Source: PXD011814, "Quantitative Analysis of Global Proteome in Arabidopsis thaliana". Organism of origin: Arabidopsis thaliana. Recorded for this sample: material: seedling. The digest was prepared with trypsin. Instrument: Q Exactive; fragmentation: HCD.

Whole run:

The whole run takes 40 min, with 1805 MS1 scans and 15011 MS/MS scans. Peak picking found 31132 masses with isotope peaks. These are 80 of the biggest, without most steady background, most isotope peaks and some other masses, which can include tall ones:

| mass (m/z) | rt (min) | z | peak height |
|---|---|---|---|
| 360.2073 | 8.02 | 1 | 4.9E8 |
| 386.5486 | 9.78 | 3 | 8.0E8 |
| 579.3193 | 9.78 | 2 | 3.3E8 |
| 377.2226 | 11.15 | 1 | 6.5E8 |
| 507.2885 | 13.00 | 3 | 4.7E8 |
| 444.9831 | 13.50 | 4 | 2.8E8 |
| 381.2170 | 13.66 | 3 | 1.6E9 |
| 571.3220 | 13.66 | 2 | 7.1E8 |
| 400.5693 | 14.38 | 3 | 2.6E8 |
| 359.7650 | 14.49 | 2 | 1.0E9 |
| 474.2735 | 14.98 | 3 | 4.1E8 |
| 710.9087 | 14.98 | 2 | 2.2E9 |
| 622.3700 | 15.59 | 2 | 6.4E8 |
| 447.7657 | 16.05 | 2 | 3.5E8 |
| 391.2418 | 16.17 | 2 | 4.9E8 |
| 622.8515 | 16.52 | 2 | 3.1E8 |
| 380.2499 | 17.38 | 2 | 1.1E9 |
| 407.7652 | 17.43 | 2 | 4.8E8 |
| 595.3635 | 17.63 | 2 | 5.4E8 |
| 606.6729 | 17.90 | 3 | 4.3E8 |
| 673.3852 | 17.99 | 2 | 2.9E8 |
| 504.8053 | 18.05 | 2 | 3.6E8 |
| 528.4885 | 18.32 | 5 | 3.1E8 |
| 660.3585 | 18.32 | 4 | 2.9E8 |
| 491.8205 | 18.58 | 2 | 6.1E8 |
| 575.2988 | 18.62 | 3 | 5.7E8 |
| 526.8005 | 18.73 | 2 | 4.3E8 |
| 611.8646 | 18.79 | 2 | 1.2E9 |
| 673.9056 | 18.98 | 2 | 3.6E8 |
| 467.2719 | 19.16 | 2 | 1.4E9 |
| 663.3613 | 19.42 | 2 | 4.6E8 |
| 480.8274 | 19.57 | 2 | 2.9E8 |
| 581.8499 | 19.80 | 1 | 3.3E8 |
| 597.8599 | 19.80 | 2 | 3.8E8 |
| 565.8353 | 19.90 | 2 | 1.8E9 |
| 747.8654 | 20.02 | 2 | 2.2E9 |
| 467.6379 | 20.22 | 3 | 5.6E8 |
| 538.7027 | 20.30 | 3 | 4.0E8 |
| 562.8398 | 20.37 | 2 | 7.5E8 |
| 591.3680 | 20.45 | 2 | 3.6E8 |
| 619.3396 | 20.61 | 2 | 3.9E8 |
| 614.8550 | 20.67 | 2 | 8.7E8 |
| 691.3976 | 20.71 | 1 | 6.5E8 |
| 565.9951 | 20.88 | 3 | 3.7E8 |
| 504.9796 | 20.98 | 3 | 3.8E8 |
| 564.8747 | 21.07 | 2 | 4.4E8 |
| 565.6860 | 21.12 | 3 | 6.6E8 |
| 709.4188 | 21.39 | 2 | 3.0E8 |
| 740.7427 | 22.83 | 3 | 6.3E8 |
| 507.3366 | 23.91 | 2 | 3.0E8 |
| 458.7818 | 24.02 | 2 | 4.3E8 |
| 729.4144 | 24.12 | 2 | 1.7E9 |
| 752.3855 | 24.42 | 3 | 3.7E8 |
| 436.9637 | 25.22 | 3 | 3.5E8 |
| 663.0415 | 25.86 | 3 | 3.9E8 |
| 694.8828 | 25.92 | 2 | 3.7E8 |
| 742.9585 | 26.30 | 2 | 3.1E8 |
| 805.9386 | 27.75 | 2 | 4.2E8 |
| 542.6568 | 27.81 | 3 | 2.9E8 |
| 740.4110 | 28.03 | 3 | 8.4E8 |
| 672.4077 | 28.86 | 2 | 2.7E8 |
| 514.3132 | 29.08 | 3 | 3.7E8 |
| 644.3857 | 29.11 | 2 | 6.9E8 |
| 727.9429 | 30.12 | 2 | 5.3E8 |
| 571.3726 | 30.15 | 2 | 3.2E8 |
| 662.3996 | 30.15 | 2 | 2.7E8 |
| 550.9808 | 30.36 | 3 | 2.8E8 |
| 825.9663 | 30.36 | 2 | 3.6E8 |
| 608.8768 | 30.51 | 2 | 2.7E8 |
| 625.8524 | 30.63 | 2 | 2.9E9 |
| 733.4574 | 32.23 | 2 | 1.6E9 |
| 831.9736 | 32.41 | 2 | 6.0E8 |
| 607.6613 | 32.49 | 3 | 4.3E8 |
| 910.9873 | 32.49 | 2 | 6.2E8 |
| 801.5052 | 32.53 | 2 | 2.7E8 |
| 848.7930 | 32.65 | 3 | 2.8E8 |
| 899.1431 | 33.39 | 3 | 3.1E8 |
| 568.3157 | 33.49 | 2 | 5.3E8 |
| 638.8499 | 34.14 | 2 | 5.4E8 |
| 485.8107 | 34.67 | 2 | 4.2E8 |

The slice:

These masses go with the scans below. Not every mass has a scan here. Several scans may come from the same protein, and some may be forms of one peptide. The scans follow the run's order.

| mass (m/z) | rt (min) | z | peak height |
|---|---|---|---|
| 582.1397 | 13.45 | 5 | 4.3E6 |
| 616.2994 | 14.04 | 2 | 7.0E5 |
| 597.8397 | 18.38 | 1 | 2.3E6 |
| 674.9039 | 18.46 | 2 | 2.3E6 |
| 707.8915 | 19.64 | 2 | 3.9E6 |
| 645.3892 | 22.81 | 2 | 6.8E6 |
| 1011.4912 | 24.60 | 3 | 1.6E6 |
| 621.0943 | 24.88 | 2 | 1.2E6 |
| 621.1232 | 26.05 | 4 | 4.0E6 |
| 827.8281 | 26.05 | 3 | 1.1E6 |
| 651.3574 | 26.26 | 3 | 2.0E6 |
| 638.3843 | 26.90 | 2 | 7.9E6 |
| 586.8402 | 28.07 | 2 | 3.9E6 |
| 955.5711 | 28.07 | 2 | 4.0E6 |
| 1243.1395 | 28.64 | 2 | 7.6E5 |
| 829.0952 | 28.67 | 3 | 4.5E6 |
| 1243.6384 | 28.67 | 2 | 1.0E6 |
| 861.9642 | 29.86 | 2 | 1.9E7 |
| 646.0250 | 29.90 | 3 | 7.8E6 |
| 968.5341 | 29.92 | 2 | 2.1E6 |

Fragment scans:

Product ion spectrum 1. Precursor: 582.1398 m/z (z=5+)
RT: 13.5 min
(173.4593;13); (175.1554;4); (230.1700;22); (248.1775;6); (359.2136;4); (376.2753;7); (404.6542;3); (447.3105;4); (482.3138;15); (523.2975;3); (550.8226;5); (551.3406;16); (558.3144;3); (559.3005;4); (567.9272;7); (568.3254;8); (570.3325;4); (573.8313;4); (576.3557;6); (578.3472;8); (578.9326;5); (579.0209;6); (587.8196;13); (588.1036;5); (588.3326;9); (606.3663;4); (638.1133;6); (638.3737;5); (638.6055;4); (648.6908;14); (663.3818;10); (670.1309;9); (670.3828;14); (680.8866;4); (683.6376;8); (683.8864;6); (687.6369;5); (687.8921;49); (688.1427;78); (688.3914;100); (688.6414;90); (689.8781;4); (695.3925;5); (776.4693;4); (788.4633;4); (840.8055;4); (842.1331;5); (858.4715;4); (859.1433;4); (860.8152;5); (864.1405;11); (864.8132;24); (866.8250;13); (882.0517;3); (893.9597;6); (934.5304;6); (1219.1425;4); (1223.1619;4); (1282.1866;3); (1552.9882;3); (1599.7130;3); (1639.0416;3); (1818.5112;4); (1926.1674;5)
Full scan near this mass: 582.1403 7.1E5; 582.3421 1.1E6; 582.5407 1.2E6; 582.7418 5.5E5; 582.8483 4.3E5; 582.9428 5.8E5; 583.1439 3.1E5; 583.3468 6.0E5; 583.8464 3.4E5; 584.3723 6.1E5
Plausible peptides: unidentified

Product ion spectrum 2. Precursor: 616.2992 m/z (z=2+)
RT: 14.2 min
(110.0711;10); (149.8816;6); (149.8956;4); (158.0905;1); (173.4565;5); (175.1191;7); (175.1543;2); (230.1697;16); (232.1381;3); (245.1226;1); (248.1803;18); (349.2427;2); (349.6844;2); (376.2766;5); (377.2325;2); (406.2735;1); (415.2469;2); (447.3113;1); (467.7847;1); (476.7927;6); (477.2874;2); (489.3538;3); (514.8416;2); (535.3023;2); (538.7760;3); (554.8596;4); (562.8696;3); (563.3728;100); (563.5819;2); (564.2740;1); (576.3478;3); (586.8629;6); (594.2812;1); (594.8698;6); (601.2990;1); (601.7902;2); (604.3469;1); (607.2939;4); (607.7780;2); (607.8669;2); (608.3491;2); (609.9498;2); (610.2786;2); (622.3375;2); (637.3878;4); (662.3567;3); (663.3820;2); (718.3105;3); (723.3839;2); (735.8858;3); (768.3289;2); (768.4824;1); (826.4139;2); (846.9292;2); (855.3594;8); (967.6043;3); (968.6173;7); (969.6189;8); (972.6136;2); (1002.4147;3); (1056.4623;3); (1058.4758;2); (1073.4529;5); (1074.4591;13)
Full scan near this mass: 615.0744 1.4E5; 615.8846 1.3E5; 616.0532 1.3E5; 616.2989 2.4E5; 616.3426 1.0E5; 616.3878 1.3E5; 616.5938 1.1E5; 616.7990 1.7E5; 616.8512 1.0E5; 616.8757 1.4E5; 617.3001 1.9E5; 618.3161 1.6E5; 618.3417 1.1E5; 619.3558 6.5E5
Plausible peptides:
  [+229.1629]-FSASTC[+57.0215]SSR	strong
Source protein: Long chain base biosynthesis protein 2a (LCB2a, Q9LSZ9) (or a close relative)
Fragment annotation: 158.0905 y1-NH3 | 175.1191 y1 | 230.1697 tag ion | 245.1226 y2-NH3 | 349.2427 a1 | 377.2325 b1 | 535.3023 b3 | 607.2939 prec-H2O++ | 607.7780 prec-NH3++ | 622.3375 b4 | 723.3839 b5 | 768.3289 y7 | 855.3594 y8

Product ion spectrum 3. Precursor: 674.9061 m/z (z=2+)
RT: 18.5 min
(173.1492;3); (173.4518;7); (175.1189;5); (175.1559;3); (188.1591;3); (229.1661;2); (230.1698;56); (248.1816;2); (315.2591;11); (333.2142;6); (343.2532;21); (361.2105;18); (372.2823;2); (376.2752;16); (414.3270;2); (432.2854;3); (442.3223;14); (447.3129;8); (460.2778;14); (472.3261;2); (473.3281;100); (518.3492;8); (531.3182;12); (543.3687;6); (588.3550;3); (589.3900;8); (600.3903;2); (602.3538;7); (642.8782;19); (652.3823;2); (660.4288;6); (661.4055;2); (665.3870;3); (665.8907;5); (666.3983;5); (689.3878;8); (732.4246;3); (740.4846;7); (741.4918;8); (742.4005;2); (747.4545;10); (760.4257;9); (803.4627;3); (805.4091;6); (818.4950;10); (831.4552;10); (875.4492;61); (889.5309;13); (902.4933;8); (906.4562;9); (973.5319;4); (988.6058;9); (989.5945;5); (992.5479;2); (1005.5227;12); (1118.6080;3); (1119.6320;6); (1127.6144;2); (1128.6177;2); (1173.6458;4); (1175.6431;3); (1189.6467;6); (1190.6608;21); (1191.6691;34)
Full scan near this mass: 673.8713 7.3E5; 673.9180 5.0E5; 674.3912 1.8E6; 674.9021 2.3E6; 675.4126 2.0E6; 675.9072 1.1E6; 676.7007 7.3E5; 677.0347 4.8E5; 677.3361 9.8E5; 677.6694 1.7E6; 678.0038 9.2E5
Plausible peptides:
  [+229.1629]-MVAASAAAAK[+229.1629]	very strong
Source protein: DUF7725 domain-containing protein (At5g53620, A0A178UAS7)
Fragment annotation: 230.1698 tag ion | 333.2142 a1 | 361.2105 b1 | 376.2752 y1 | 432.2854 a2 | 447.3129 y2 | 460.2778 b2 | 518.3492 y3 | 531.3182 b3 | 589.3900 y4 | 602.3538 b4 | 660.4288 y5 | 665.8907 prec-H2O++ | 666.3983 prec-NH3++ | 689.3878 b5 | 732.4246 a6 | 742.4005 b6-H2O | 747.4545 y6 | 760.4257 b6 | 803.4627 a7 | 818.4950 y7 | 831.4552 b7 | 889.5309 y8 | 902.4933 b8 | 973.5319 b9 | 988.6058 y9
Likely also present: [+229.1629]-IVTGC[+57.0215]DPK[+229.1629] [z=2] - 442.3223 b2 | 473.3281 y2 | 543.3687 b3 | 588.3550 y3 | 600.3903 b4 | 805.4091 y5 | 875.4492 b6 | 906.4562 y6 | 1005.5227 y7

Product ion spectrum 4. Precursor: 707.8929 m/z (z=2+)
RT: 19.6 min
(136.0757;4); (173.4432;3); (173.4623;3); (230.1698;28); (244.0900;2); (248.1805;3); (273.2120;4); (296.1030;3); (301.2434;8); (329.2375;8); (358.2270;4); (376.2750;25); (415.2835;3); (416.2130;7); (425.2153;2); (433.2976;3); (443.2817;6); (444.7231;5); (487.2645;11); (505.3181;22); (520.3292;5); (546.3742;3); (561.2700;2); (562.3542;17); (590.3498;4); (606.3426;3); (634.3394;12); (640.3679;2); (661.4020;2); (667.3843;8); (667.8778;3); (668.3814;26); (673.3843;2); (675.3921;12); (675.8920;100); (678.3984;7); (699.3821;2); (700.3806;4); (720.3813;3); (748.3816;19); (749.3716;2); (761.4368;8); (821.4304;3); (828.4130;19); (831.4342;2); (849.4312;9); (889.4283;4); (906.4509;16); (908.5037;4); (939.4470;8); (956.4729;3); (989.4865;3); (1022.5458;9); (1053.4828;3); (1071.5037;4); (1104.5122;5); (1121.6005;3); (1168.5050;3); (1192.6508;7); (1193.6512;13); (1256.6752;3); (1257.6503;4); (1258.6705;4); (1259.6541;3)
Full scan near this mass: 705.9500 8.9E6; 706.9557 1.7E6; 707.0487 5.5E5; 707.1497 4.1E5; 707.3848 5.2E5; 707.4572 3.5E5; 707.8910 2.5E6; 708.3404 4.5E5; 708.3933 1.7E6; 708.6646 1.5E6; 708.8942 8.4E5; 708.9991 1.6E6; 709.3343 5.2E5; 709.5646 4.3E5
Plausible peptides:
  [+229.1629]-VNFM[+15.9949]GTSGK[+229.1629]	very strong
Source protein: Probable 3-hydroxyisobutyrate dehydrogenase-like 1, mitochondrial (At4g29120, Q9SZE1)
Fragment annotation: 230.1698 tag ion | 301.2434 a1 | 329.2375 b1 | 376.2750 y1 | 415.2835 a2 | 433.2976 y2 | 443.2817 b2 | 520.3292 y3 | 562.3542 a3 | 590.3498 b3 | 673.3843 b4-CH4SO | 675.8920 prec-CH4SO++ | 678.3984 y5 | 699.3821 prec-NH3++ | 761.4368 y6-CH4SO | 908.5037 y7-CH4SO | 1022.5458 y8-CH4SO

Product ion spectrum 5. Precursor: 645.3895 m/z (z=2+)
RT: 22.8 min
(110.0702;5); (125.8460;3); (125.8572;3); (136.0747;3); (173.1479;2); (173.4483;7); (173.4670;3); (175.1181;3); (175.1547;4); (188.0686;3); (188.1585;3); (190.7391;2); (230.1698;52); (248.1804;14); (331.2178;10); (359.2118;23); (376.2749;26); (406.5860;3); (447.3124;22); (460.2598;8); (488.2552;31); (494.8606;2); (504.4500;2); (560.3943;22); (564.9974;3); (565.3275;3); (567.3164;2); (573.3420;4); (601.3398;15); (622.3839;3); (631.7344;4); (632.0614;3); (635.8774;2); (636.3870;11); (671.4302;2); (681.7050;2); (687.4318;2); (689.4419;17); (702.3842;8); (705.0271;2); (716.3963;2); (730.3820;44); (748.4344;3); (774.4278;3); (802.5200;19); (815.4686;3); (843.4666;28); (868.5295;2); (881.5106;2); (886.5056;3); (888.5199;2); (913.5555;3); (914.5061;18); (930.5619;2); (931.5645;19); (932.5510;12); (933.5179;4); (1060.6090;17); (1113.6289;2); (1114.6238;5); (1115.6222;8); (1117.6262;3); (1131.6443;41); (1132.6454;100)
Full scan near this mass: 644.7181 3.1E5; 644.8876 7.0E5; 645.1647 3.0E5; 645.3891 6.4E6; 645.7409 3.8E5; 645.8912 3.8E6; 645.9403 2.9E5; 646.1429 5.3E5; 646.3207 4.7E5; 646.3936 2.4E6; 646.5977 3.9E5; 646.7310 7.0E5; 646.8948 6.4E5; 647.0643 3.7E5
Plausible peptides:
  [+229.1629]-EELELAK[+229.1629]	very strong
Source protein: Pyruvate, phosphate dikinase regulatory protein 1, chloroplastic (RP1, O49562)
Fragment annotation: 230.1698 tag ion | 331.2178 a1 | 359.2118 b1 | 376.2749 y1 | 447.3124 y2 | 460.2598 a2 | 488.2552 b2 | 560.3943 y3 | 573.3420 a3 | 601.3398 b3 | 636.3870 prec-H2O++ | 671.4302 y4-H2O | 689.4419 y4 | 702.3842 a4 | 730.3820 b4 | 802.5200 y5 | 815.4686 a5 | 843.4666 b5 | 886.5056 a6 | 913.5555 y6-H2O | 914.5061 b6 | 931.5645 y6

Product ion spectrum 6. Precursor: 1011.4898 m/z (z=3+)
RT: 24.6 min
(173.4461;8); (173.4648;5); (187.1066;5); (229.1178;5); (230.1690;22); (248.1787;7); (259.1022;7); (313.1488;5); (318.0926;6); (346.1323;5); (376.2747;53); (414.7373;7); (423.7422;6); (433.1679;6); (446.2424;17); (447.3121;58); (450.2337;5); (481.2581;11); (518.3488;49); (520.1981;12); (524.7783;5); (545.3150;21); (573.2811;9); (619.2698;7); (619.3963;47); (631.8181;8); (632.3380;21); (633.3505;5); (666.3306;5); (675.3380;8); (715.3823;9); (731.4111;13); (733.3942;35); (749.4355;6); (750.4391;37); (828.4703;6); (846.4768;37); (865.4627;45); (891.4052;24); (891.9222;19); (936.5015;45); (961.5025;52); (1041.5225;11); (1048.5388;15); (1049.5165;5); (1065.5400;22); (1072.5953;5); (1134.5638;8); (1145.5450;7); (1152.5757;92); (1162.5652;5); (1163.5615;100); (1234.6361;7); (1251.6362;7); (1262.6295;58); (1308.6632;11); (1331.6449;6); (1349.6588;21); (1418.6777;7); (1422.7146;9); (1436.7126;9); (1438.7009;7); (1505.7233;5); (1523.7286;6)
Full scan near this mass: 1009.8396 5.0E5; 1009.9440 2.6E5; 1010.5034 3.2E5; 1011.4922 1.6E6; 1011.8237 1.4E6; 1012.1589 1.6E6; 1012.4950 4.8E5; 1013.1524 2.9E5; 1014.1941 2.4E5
Plausible peptides:
  [+229.1629]-TDVSTLDSDVSSSSNGVSEADMTAAK[+229.1629]	very strong
Source protein: Pyruvate, phosphate dikinase regulatory protein 1, chloroplastic (RP1, O49562)
Fragment annotation: 187.1066 internal VS | 229.1178 internal LD | 230.1690 tag ion | 259.1022 internal SNG | 318.0926 internal DSD | 346.1323 internal SSNG | 376.2747 y1 | 446.2424 b2 | 447.3121 y2 | 518.3488 y3 | 545.3150 b3 | 619.3963 y4 | 632.3380 b4 | 715.3823 b5-H2O | 733.3942 b5 | 750.4391 y5 | 828.4703 b6-H2O | 846.4768 b6 | 865.4627 y6 | 936.5015 y7 | 961.5025 b7 | 1048.5388 b8 | 1065.5400 y8 | 1134.5638 y9-H2O | 1145.5450 b9-H2O | 1152.5757 y9 | 1163.5615 b9 | 1234.6361 a10 | 1251.6362 y10 | 1262.6295 b10 | 1308.6632 y11 | 1331.6449 b11-H2O | 1349.6588 b11 | 1418.6777 b12-H2O | 1422.7146 y12 | 1505.7233 b13-H2O | 1523.7286 b13

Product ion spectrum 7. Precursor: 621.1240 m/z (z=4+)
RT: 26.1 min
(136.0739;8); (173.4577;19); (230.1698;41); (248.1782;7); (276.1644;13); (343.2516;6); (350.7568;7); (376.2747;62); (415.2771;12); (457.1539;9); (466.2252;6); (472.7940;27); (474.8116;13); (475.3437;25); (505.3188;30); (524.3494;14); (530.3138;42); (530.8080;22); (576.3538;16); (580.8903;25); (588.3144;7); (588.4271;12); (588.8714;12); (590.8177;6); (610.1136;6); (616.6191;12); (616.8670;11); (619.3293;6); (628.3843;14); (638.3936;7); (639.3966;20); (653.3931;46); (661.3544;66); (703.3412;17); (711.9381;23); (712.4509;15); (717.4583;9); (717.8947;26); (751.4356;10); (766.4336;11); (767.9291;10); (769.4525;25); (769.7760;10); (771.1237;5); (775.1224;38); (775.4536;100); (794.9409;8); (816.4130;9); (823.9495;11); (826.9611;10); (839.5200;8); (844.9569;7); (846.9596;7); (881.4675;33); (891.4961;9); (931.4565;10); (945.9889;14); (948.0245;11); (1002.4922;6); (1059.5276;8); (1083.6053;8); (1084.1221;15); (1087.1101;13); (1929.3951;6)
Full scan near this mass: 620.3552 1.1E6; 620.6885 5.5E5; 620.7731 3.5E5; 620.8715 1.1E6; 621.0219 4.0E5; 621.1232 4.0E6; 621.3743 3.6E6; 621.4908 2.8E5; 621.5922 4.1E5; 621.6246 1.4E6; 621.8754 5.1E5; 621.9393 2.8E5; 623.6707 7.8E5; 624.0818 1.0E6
Plausible peptides:
  [+229.1629]-K[+229.1629]LEDDFDIVTNK[+229.1629]K[+229.1629]	very strong
Source protein: hypothetical protein (AT9943_LOCUS960, A0A7G2DQ29)
Fragment annotation: 230.1698 tag ion | 350.7568 b2++ | 376.2747 y1 | 415.2771 b3++ | 472.7940 b4++ | 474.8116 y4++ | 524.3494 y5++ | 530.3138 b5++ | 580.8903 y6++ | 616.6191 prec-H2O++++ | 616.8670 prec-NH3++++ | 638.3936 y7++ | 661.3544 b7++ | 711.9381 y8++ | 717.8947 b8++ | 769.4525 y9++ | 826.9611 y10++ | 891.4961 y11++ | 948.0245 y12++

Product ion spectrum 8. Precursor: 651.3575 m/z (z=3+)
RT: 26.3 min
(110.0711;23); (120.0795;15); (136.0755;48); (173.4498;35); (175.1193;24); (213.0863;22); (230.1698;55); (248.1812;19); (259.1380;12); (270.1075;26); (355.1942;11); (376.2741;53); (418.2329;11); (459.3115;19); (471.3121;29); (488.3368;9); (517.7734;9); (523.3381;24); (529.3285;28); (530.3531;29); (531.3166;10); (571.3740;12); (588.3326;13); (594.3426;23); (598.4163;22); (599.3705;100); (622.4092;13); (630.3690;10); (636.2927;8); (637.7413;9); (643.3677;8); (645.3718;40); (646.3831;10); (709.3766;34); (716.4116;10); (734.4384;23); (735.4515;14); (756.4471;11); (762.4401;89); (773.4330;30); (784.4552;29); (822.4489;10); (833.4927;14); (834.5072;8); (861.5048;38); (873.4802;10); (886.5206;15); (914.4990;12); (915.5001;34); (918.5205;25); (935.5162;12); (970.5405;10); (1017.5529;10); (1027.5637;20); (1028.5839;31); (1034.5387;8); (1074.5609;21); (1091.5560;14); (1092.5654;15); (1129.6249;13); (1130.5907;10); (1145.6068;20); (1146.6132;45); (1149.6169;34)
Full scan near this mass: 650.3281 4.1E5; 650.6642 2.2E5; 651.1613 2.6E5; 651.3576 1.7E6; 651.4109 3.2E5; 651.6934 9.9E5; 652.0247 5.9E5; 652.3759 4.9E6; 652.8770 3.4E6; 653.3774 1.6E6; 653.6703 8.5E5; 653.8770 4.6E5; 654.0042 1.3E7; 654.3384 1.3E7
Plausible peptides:
  [+229.1629]-AGLQYVGPDLDAM[+15.9949]K[+229.1629]	very strong
Source protein: 26S proteasome non-ATPase regulatory subunit 11 homolog (RPN6, Q9LP45)
Fragment annotation: 136.0755 Imm-Y | 230.1698 tag ion | 270.1075 internal GPD | 355.1942 y4++ | 376.2741 y1 | 459.3115 y2-CH4SO | 471.3121 b3 | 517.7734 y7++ | 530.3531 y3-CH4SO | 571.3740 a4 | 594.3426 y3 | 599.3705 b4 | 645.3718 y4-CH4SO | 709.3766 y4 | 734.4384 a5 | 762.4401 b5 | 822.4489 y5 | 861.5048 b6 | 918.5205 b7 | 970.5405 y7-CH4SO | 1027.5637 y8-CH4SO | 1034.5387 y7 | 1091.5560 y8 | 1092.5654 y8 13C | 1130.5907 b9

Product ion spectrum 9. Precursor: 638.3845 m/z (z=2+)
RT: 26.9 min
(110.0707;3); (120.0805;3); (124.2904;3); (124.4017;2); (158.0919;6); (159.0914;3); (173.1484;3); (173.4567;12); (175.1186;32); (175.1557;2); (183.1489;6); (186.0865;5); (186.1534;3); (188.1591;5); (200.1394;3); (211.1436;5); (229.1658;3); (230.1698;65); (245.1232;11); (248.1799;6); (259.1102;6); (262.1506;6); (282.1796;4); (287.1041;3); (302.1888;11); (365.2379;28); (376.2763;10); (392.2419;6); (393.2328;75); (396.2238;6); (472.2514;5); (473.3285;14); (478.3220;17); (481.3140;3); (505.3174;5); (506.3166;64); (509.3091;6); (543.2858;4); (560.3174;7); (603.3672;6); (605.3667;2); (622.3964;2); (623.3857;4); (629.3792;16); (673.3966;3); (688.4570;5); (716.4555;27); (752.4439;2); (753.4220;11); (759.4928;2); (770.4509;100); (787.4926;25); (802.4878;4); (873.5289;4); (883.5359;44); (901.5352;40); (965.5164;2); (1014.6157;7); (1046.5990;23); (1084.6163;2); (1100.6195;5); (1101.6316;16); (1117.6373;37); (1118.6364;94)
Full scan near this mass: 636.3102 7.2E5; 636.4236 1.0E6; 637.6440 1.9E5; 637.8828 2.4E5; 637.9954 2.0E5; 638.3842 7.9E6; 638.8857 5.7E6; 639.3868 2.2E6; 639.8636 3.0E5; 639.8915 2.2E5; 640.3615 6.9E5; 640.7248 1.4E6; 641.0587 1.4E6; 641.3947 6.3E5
Plausible peptides:
  [+229.1629]-YLPIANISR	very strong
Source protein: Nuclear transcription factor Y subunit B-1 (NFYB1, Q9SLG0)
Fragment annotation: 158.0919 y1-NH3 | 175.1186 y1 | 183.1489 internal LP-CO | 186.0865 internal AN | 211.1436 internal LP | 230.1698 tag ion | 245.1232 y2-NH3 | 262.1506 y2 | 282.1796 internal PIA | 365.2379 a1 | 393.2328 b1 | 396.2238 internal PIAN | 472.2514 y4-NH3 | 478.3220 a2 | 506.3166 b2 | 509.3091 internal PIANI | 543.2858 y5-NH3 | 560.3174 y5 | 603.3672 b3 | 629.3792 prec-H2O++ | 673.3966 y6 | 688.4570 a4 | 716.4555 b4 | 752.4439 y7-H2O | 753.4220 y7-NH3 | 759.4928 a5 | 770.4509 y7 | 787.4926 b5 | 883.5359 y8 | 901.5352 b6 | 1014.6157 b7 | 1084.6163 b8-NH3

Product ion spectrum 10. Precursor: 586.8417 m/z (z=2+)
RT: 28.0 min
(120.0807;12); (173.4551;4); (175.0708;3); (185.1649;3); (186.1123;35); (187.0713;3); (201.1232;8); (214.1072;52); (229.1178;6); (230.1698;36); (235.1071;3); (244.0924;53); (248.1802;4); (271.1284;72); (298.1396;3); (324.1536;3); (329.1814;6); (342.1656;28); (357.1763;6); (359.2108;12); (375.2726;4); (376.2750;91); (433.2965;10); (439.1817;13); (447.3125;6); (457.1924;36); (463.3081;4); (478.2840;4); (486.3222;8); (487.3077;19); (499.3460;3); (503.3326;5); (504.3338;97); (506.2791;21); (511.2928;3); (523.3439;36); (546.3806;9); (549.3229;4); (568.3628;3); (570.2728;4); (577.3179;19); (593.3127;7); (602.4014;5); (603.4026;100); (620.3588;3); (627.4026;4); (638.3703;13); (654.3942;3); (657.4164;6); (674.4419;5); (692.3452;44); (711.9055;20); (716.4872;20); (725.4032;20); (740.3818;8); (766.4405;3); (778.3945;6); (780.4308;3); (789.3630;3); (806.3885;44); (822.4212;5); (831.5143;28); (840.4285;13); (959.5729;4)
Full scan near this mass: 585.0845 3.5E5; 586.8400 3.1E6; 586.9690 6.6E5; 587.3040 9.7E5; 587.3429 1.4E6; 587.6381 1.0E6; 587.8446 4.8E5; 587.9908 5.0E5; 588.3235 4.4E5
Plausible peptides:
  [+42.0106]-ADIDIVAGK[+229.1629]	very weak
  [+42.0106]-ADIDIAVGK[+229.1629]	very weak
Fragment annotation under the best match: 201.1232 internal DI-CO | 229.1178 internal DI | 230.1698 tag ion | 324.1536 b3-H2O | 342.1656 b3 | 376.2750 y1 | 433.2965 y2 | 439.1817 b4-H2O | 457.1924 b4 | 486.3222 y3-H2O | 487.3077 y3-NH3 | 504.3338 y3 | 570.2728 b5 | 603.4026 y4 | 716.4872 y5 | 740.3818 b7 | 831.5143 y6

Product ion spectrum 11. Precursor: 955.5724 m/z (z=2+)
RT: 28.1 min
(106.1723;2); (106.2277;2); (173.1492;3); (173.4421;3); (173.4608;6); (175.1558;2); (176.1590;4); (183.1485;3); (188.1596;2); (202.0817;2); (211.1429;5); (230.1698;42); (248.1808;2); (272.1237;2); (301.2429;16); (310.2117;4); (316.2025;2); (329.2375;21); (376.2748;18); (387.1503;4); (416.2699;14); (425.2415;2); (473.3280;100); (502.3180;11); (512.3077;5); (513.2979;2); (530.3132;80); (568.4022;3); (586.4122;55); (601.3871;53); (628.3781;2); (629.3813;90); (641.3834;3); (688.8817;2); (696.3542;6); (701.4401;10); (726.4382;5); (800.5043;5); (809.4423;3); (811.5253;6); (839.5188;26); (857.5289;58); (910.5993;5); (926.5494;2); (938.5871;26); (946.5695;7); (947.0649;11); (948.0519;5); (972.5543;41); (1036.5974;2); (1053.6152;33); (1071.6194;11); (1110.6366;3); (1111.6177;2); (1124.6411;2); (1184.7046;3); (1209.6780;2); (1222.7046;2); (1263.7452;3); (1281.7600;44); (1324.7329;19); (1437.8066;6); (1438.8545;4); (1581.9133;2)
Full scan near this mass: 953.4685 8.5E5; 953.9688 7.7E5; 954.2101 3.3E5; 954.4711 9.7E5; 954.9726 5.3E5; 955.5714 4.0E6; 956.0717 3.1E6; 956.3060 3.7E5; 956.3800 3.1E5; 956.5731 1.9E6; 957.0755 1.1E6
Plausible peptides:
  [+229.1629]-VSNVPIVN[+0.9840]GVDLPK[+229.1629]	very strong
Source protein: Pyruvate, phosphate dikinase regulatory protein 1, chloroplastic (RP1, O49562)
Fragment annotation: 183.1485 internal PI-CO | 202.0817 internal SN | 211.1429 internal PI | 230.1698 tag ion | 272.1237 internal VN[+0.9840]G | 301.2429 a1 | 310.2117 internal VPI | 329.2375 b1 | 376.2748 y1 | 387.1503 internal N[+0.9840]GVD | 416.2699 b2 | 425.2415 internal PIVN[+0.9840] | 473.3280 y2 | 502.3180 a3 | 512.3077 b3-H2O | 530.3132 b3 | 568.4022 y3-H2O | 586.4122 y3 | 601.3871 a4 | 629.3813 b4 | 641.3834 y10++ | 701.4401 y4 | 726.4382 b5 | 800.5043 y5 | 811.5253 a6 | 839.5188 b6 | 857.5289 y6 | 938.5871 b7 | 946.5695 prec-H2O++ | 947.0649 prec-NH3++ | 972.5543 y7 | 1053.6152 b8 | 1071.6194 y8 | 1110.6366 b9 | 1184.7046 y9 | 1263.7452 y10-H2O | 1281.7600 y10 | 1324.7329 b11 | 1437.8066 b12 | 1581.9133 y13

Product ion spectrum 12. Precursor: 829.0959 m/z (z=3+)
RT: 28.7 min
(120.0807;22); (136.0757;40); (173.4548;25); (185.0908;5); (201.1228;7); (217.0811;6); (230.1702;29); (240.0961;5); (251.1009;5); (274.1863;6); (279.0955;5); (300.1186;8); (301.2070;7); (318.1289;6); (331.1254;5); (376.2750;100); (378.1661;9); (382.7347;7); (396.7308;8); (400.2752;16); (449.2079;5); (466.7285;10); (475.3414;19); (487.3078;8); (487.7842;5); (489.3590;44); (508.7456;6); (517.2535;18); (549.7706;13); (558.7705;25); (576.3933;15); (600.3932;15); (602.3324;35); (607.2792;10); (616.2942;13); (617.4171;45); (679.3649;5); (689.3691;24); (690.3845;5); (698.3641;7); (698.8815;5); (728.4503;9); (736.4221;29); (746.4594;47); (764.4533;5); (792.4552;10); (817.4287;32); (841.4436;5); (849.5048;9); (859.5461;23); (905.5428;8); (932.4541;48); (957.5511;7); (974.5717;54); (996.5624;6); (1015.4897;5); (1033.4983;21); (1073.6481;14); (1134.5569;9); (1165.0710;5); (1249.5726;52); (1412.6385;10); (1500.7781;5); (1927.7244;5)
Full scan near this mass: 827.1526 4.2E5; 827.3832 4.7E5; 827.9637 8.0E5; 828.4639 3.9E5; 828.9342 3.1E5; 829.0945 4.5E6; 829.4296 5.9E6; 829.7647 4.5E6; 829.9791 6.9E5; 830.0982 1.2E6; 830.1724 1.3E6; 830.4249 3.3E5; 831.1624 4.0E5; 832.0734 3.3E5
Plausible peptides:
  [+229.1629]-AVSDSQDTTDYVDLEQLK[+229.1629]	very strong
Source protein: DUF7725 domain-containing protein (At5g53620, A0A178UAS7)
Fragment annotation: 136.0757 Imm-Y | 217.0811 internal DT | 230.1702 tag ion | 251.1009 internal DY-CO | 279.0955 internal DY | 300.1186 internal DTT-H2O | 301.2070 b1 | 318.1289 internal DTT | 331.1254 internal DSQ | 376.2750 y1 | 378.1661 internal DYV | 400.2752 b2 | 487.3078 b3 | 487.7842 y6++ | 489.3590 y2 | 600.3932 y3-NH3 | 602.3324 b4 | 617.4171 y3 | 689.3691 b5 | 728.4503 y4-H2O | 746.4594 y4 | 817.4287 b6 | 859.5461 y5 | 932.4541 b7 | 957.5511 y6-NH3 | 974.5717 y6 | 1015.4897 b8-H2O | 1033.4983 b8 | 1073.6481 y7 | 1249.5726 b10 | 1412.6385 b11

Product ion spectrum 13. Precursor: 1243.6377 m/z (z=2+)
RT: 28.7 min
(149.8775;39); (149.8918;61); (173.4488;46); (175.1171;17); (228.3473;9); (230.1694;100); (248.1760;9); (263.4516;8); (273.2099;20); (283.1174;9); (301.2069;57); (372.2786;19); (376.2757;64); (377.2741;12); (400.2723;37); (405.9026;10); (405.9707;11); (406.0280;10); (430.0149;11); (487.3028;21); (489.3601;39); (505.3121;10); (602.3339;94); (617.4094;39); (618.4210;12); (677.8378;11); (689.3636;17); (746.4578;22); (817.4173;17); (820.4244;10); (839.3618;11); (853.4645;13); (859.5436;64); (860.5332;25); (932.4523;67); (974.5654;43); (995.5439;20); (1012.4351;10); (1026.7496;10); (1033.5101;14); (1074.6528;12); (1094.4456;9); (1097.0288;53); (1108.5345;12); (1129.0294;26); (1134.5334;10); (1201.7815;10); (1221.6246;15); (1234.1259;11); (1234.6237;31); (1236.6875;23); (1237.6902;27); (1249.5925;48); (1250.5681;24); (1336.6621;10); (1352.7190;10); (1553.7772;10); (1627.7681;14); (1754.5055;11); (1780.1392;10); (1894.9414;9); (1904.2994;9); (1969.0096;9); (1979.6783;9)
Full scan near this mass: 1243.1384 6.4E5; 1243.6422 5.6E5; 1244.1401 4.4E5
Plausible peptides:
  [+229.1629]-AVSDSQDTTDYVDLEQLK[+229.1629] selected as M+1	very strong
Source protein: DUF7725 domain-containing protein (At5g53620, A0A178UAS7)
Fragment annotation: 230.1694 tag ion | 273.2099 a1 | 301.2069 b1 | 372.2786 a2 | 376.2757 y1 | 400.2723 b2 | 487.3028 b3 | 489.3601 y2 | 602.3339 b4 | 617.4094 y3 | 689.3636 b5 | 746.4578 y4 | 817.4173 b6 | 859.5436 y5 | 932.4523 b7 | 974.5654 y6 | 1033.5101 b8 | 1134.5334 b9 | 1234.1259 prec-H2O++ | 1234.6237 prec-NH3++ | 1236.6875 y8 | 1237.6902 y8 13C | 1249.5925 b10

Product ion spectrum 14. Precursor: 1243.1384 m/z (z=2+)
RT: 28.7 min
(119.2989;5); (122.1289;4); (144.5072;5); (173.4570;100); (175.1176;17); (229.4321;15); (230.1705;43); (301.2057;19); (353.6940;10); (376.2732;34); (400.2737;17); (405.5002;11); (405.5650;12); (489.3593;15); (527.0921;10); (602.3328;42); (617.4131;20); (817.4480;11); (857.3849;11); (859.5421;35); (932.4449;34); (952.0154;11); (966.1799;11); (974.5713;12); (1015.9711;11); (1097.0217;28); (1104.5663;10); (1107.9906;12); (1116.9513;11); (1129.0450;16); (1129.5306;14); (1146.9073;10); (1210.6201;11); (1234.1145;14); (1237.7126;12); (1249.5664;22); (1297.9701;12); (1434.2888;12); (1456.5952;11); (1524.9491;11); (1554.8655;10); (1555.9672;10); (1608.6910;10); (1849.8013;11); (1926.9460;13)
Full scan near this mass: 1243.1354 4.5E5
The same neutral mass as scan 12, in a different charge state and at about the same time. Recurring here: scan 12's b4, b7, b10, y1, y2, y3, y5 and y6.
Plausible peptides:
  [+229.1629]-AVSDSQDTTDYVDLEQLK[+229.1629]	very strong
Source protein: DUF7725 domain-containing protein (At5g53620, A0A178UAS7)
Fragment annotation: 230.1705 tag ion | 301.2057 b1 | 376.2732 y1 | 400.2737 b2 | 489.3593 y2 | 602.3328 b4 | 617.4131 y3 | 859.5421 y5 | 932.4449 b7 | 974.5713 y6 | 1234.1145 prec-H2O++ | 1249.5664 b10

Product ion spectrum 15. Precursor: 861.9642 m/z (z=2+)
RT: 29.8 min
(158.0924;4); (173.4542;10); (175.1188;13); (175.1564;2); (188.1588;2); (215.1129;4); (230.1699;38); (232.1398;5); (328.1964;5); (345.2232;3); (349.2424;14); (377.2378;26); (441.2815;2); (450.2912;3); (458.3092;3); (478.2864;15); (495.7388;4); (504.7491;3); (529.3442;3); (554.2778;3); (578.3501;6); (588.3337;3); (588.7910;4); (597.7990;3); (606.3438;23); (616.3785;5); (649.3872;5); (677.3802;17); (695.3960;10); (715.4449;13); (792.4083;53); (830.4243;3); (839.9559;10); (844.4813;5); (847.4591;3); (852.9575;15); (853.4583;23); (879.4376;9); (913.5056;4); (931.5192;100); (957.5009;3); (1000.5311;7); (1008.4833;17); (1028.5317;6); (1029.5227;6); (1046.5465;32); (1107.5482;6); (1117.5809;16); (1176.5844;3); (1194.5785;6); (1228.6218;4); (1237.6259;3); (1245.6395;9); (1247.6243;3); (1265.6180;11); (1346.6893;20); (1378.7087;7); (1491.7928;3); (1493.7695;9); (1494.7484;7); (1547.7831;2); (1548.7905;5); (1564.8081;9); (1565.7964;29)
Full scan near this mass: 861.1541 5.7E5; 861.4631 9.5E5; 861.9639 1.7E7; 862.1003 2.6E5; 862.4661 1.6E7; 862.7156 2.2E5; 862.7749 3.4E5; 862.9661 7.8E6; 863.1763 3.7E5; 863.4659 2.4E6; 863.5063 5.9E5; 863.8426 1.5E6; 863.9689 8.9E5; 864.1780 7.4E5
Plausible peptides:
  [+229.1629]-M[+15.9949]SVTAGVSESAIAVR	moderate
Source protein: Microfibril-associated protein-like (MPI7.7, Q9FKN6), if the peptide is right
Fragment annotation: 158.0924 y1-NH3 | 175.1188 y1 | 230.1699 tag ion | 328.1964 y3-NH3 | 345.2232 y3 | 441.2815 y4-NH3 | 458.3092 y4 | 529.3442 y5 | 616.3785 y6 | 792.4083 b6 | 852.9575 prec-H2O++ | 853.4583 prec-NH3++ | 913.5056 y9-H2O | 931.5192 y9 | 1107.5482 b9 | 1176.5844 b10-H2O | 1194.5785 b10 | 1237.6259 a11 | 1247.6243 b11-H2O | 1265.6180 b11 | 1378.7087 b12 | 1548.7905 b14

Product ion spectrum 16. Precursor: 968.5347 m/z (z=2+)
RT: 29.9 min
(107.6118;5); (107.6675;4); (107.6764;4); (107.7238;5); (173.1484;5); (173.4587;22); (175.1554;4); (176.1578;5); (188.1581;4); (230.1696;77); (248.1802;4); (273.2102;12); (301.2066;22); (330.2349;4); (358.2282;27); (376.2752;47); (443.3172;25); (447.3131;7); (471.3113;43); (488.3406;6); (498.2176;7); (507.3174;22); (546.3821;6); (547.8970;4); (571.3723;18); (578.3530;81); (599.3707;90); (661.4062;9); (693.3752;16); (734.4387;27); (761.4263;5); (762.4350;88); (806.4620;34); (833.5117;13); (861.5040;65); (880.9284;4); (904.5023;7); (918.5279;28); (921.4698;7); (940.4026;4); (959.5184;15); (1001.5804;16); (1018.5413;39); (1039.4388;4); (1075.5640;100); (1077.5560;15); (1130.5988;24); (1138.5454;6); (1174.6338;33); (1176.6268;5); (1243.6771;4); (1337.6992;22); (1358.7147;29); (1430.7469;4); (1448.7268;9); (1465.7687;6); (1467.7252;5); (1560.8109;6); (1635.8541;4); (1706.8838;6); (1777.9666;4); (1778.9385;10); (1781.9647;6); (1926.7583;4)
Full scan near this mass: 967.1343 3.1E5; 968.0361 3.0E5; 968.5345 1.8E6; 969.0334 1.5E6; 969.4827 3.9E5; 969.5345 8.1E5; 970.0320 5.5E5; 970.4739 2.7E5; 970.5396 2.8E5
Against scan 8, this peptide measures about 16.00 Da lighter. Shared peaks include scan 8's b3, b4, b5, b6, b7, b9 and y1. Shifted by that mass: scan 8's y3 to 578.3530, y4 to 693.3752, y5 to 806.4620, y7 to 1018.5413, y8 to 1075.5640.
Plausible peptides:
  [+229.1629]-AGLQYVGPDLDAMK[+229.1629]	very strong
Source protein: 26S proteasome non-ATPase regulatory subunit 11 homolog (RPN6, Q9LP45)
Fragment annotation: 230.1696 tag ion | 273.2102 a1 | 301.2066 b1 | 330.2349 a2 | 358.2282 b2 | 376.2752 y1 | 443.3172 a3 | 471.3113 b3 | 507.3174 y2 | 571.3723 a4 | 578.3530 y3 | 599.3707 b4 | 693.3752 y4 | 734.4387 a5 | 762.4350 b5 | 806.4620 y5 | 833.5117 a6 | 861.5040 b6 | 918.5279 b7 | 959.5184 prec-H2O++ | 1018.5413 y7 | 1075.5640 y8 | 1130.5988 b9 | 1174.6338 y9 | 1243.6771 b10 | 1337.6992 y10 | 1358.7147 b11 | 1448.7268 y11-NH3 | 1465.7687 y11 | 1635.8541 y13

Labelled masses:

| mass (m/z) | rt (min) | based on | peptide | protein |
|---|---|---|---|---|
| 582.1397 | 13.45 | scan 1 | no label | - |
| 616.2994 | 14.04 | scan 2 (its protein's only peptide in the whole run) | [+229.1629]-FSASTC[+57.0215]SSR | LCB2a (or a close relative) (rests on one peptide) |
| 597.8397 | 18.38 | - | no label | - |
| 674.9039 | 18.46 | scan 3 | [+229.1629]-MVAASAAAAK[+229.1629] | DUF7725 domain-containing protein (A0A178UAS7) |
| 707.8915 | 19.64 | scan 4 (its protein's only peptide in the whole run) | [+229.1629]-VNFM[+15.9949]GTSGK[+229.1629] | At4g29120 (rests on one peptide) |
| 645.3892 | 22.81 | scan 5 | [+229.1629]-EELELAK[+229.1629] | RP1 |
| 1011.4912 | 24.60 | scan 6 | [+229.1629]-TDVSTLDSDVSSSSNGVSEADMTAAK[+229.1629] | RP1 |
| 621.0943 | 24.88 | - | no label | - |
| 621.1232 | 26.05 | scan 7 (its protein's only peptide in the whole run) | [+229.1629]-K[+229.1629]LEDDFDIVTNK[+229.1629]K[+229.1629] | hypothetical protein (A0A7G2DQ29) (rests on one peptide) |
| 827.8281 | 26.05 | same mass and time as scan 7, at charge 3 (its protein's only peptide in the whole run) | [+229.1629]-K[+229.1629]LEDDFDIVTNK[+229.1629]K[+229.1629] | hypothetical protein (A0A7G2DQ29) (rests on one peptide) |
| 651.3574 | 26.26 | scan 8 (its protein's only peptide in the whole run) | [+229.1629]-AGLQYVGPDLDAM[+15.9949]K[+229.1629] | RPN6 (rests on one peptide) |
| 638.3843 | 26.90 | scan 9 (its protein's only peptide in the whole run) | [+229.1629]-YLPIANISR | NFYB1 (rests on one peptide) |
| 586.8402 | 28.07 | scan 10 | [+42.0106]-ADIDIVAGK[+229.1629] (only a guess) | - |
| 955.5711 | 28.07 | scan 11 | [+229.1629]-VSNVPIVN[+0.9840]GVDLPK[+229.1629] | RP1 |
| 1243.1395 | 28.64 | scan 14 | [+229.1629]-AVSDSQDTTDYVDLEQLK[+229.1629] | DUF7725 domain-containing protein (A0A178UAS7) |
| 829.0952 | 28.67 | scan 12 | [+229.1629]-AVSDSQDTTDYVDLEQLK[+229.1629] | DUF7725 domain-containing protein (A0A178UAS7) |
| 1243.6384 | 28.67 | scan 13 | [+229.1629]-AVSDSQDTTDYVDLEQLK[+229.1629] selected as M+1 | DUF7725 domain-containing protein (A0A178UAS7) |
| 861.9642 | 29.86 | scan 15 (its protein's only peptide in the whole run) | [+229.1629]-M[+15.9949]SVTAGVSESAIAVR (uncertain) | MPI7.7, if the peptide is right (rests on one peptide) |
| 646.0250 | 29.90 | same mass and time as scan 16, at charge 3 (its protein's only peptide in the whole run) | [+229.1629]-AGLQYVGPDLDAMK[+229.1629] | RPN6 (rests on one peptide) |
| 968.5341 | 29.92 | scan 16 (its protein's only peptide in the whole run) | [+229.1629]-AGLQYVGPDLDAMK[+229.1629] | RPN6 (rests on one peptide) |

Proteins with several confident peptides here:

- Scans 3, 12, 13 and 14: 2 peptides of DUF7725 domain-containing protein (At5g53620, A0A178UAS7). These scans cover residues 31-48 and 625-634 of its 682 residues.
- Scans 5, 6 and 11: 3 peptides of Pyruvate, phosphate dikinase regulatory protein 1, chloroplastic (RP1, O49562). These scans cover residues 91-116, 289-302 and 351-357 of its 403 residues.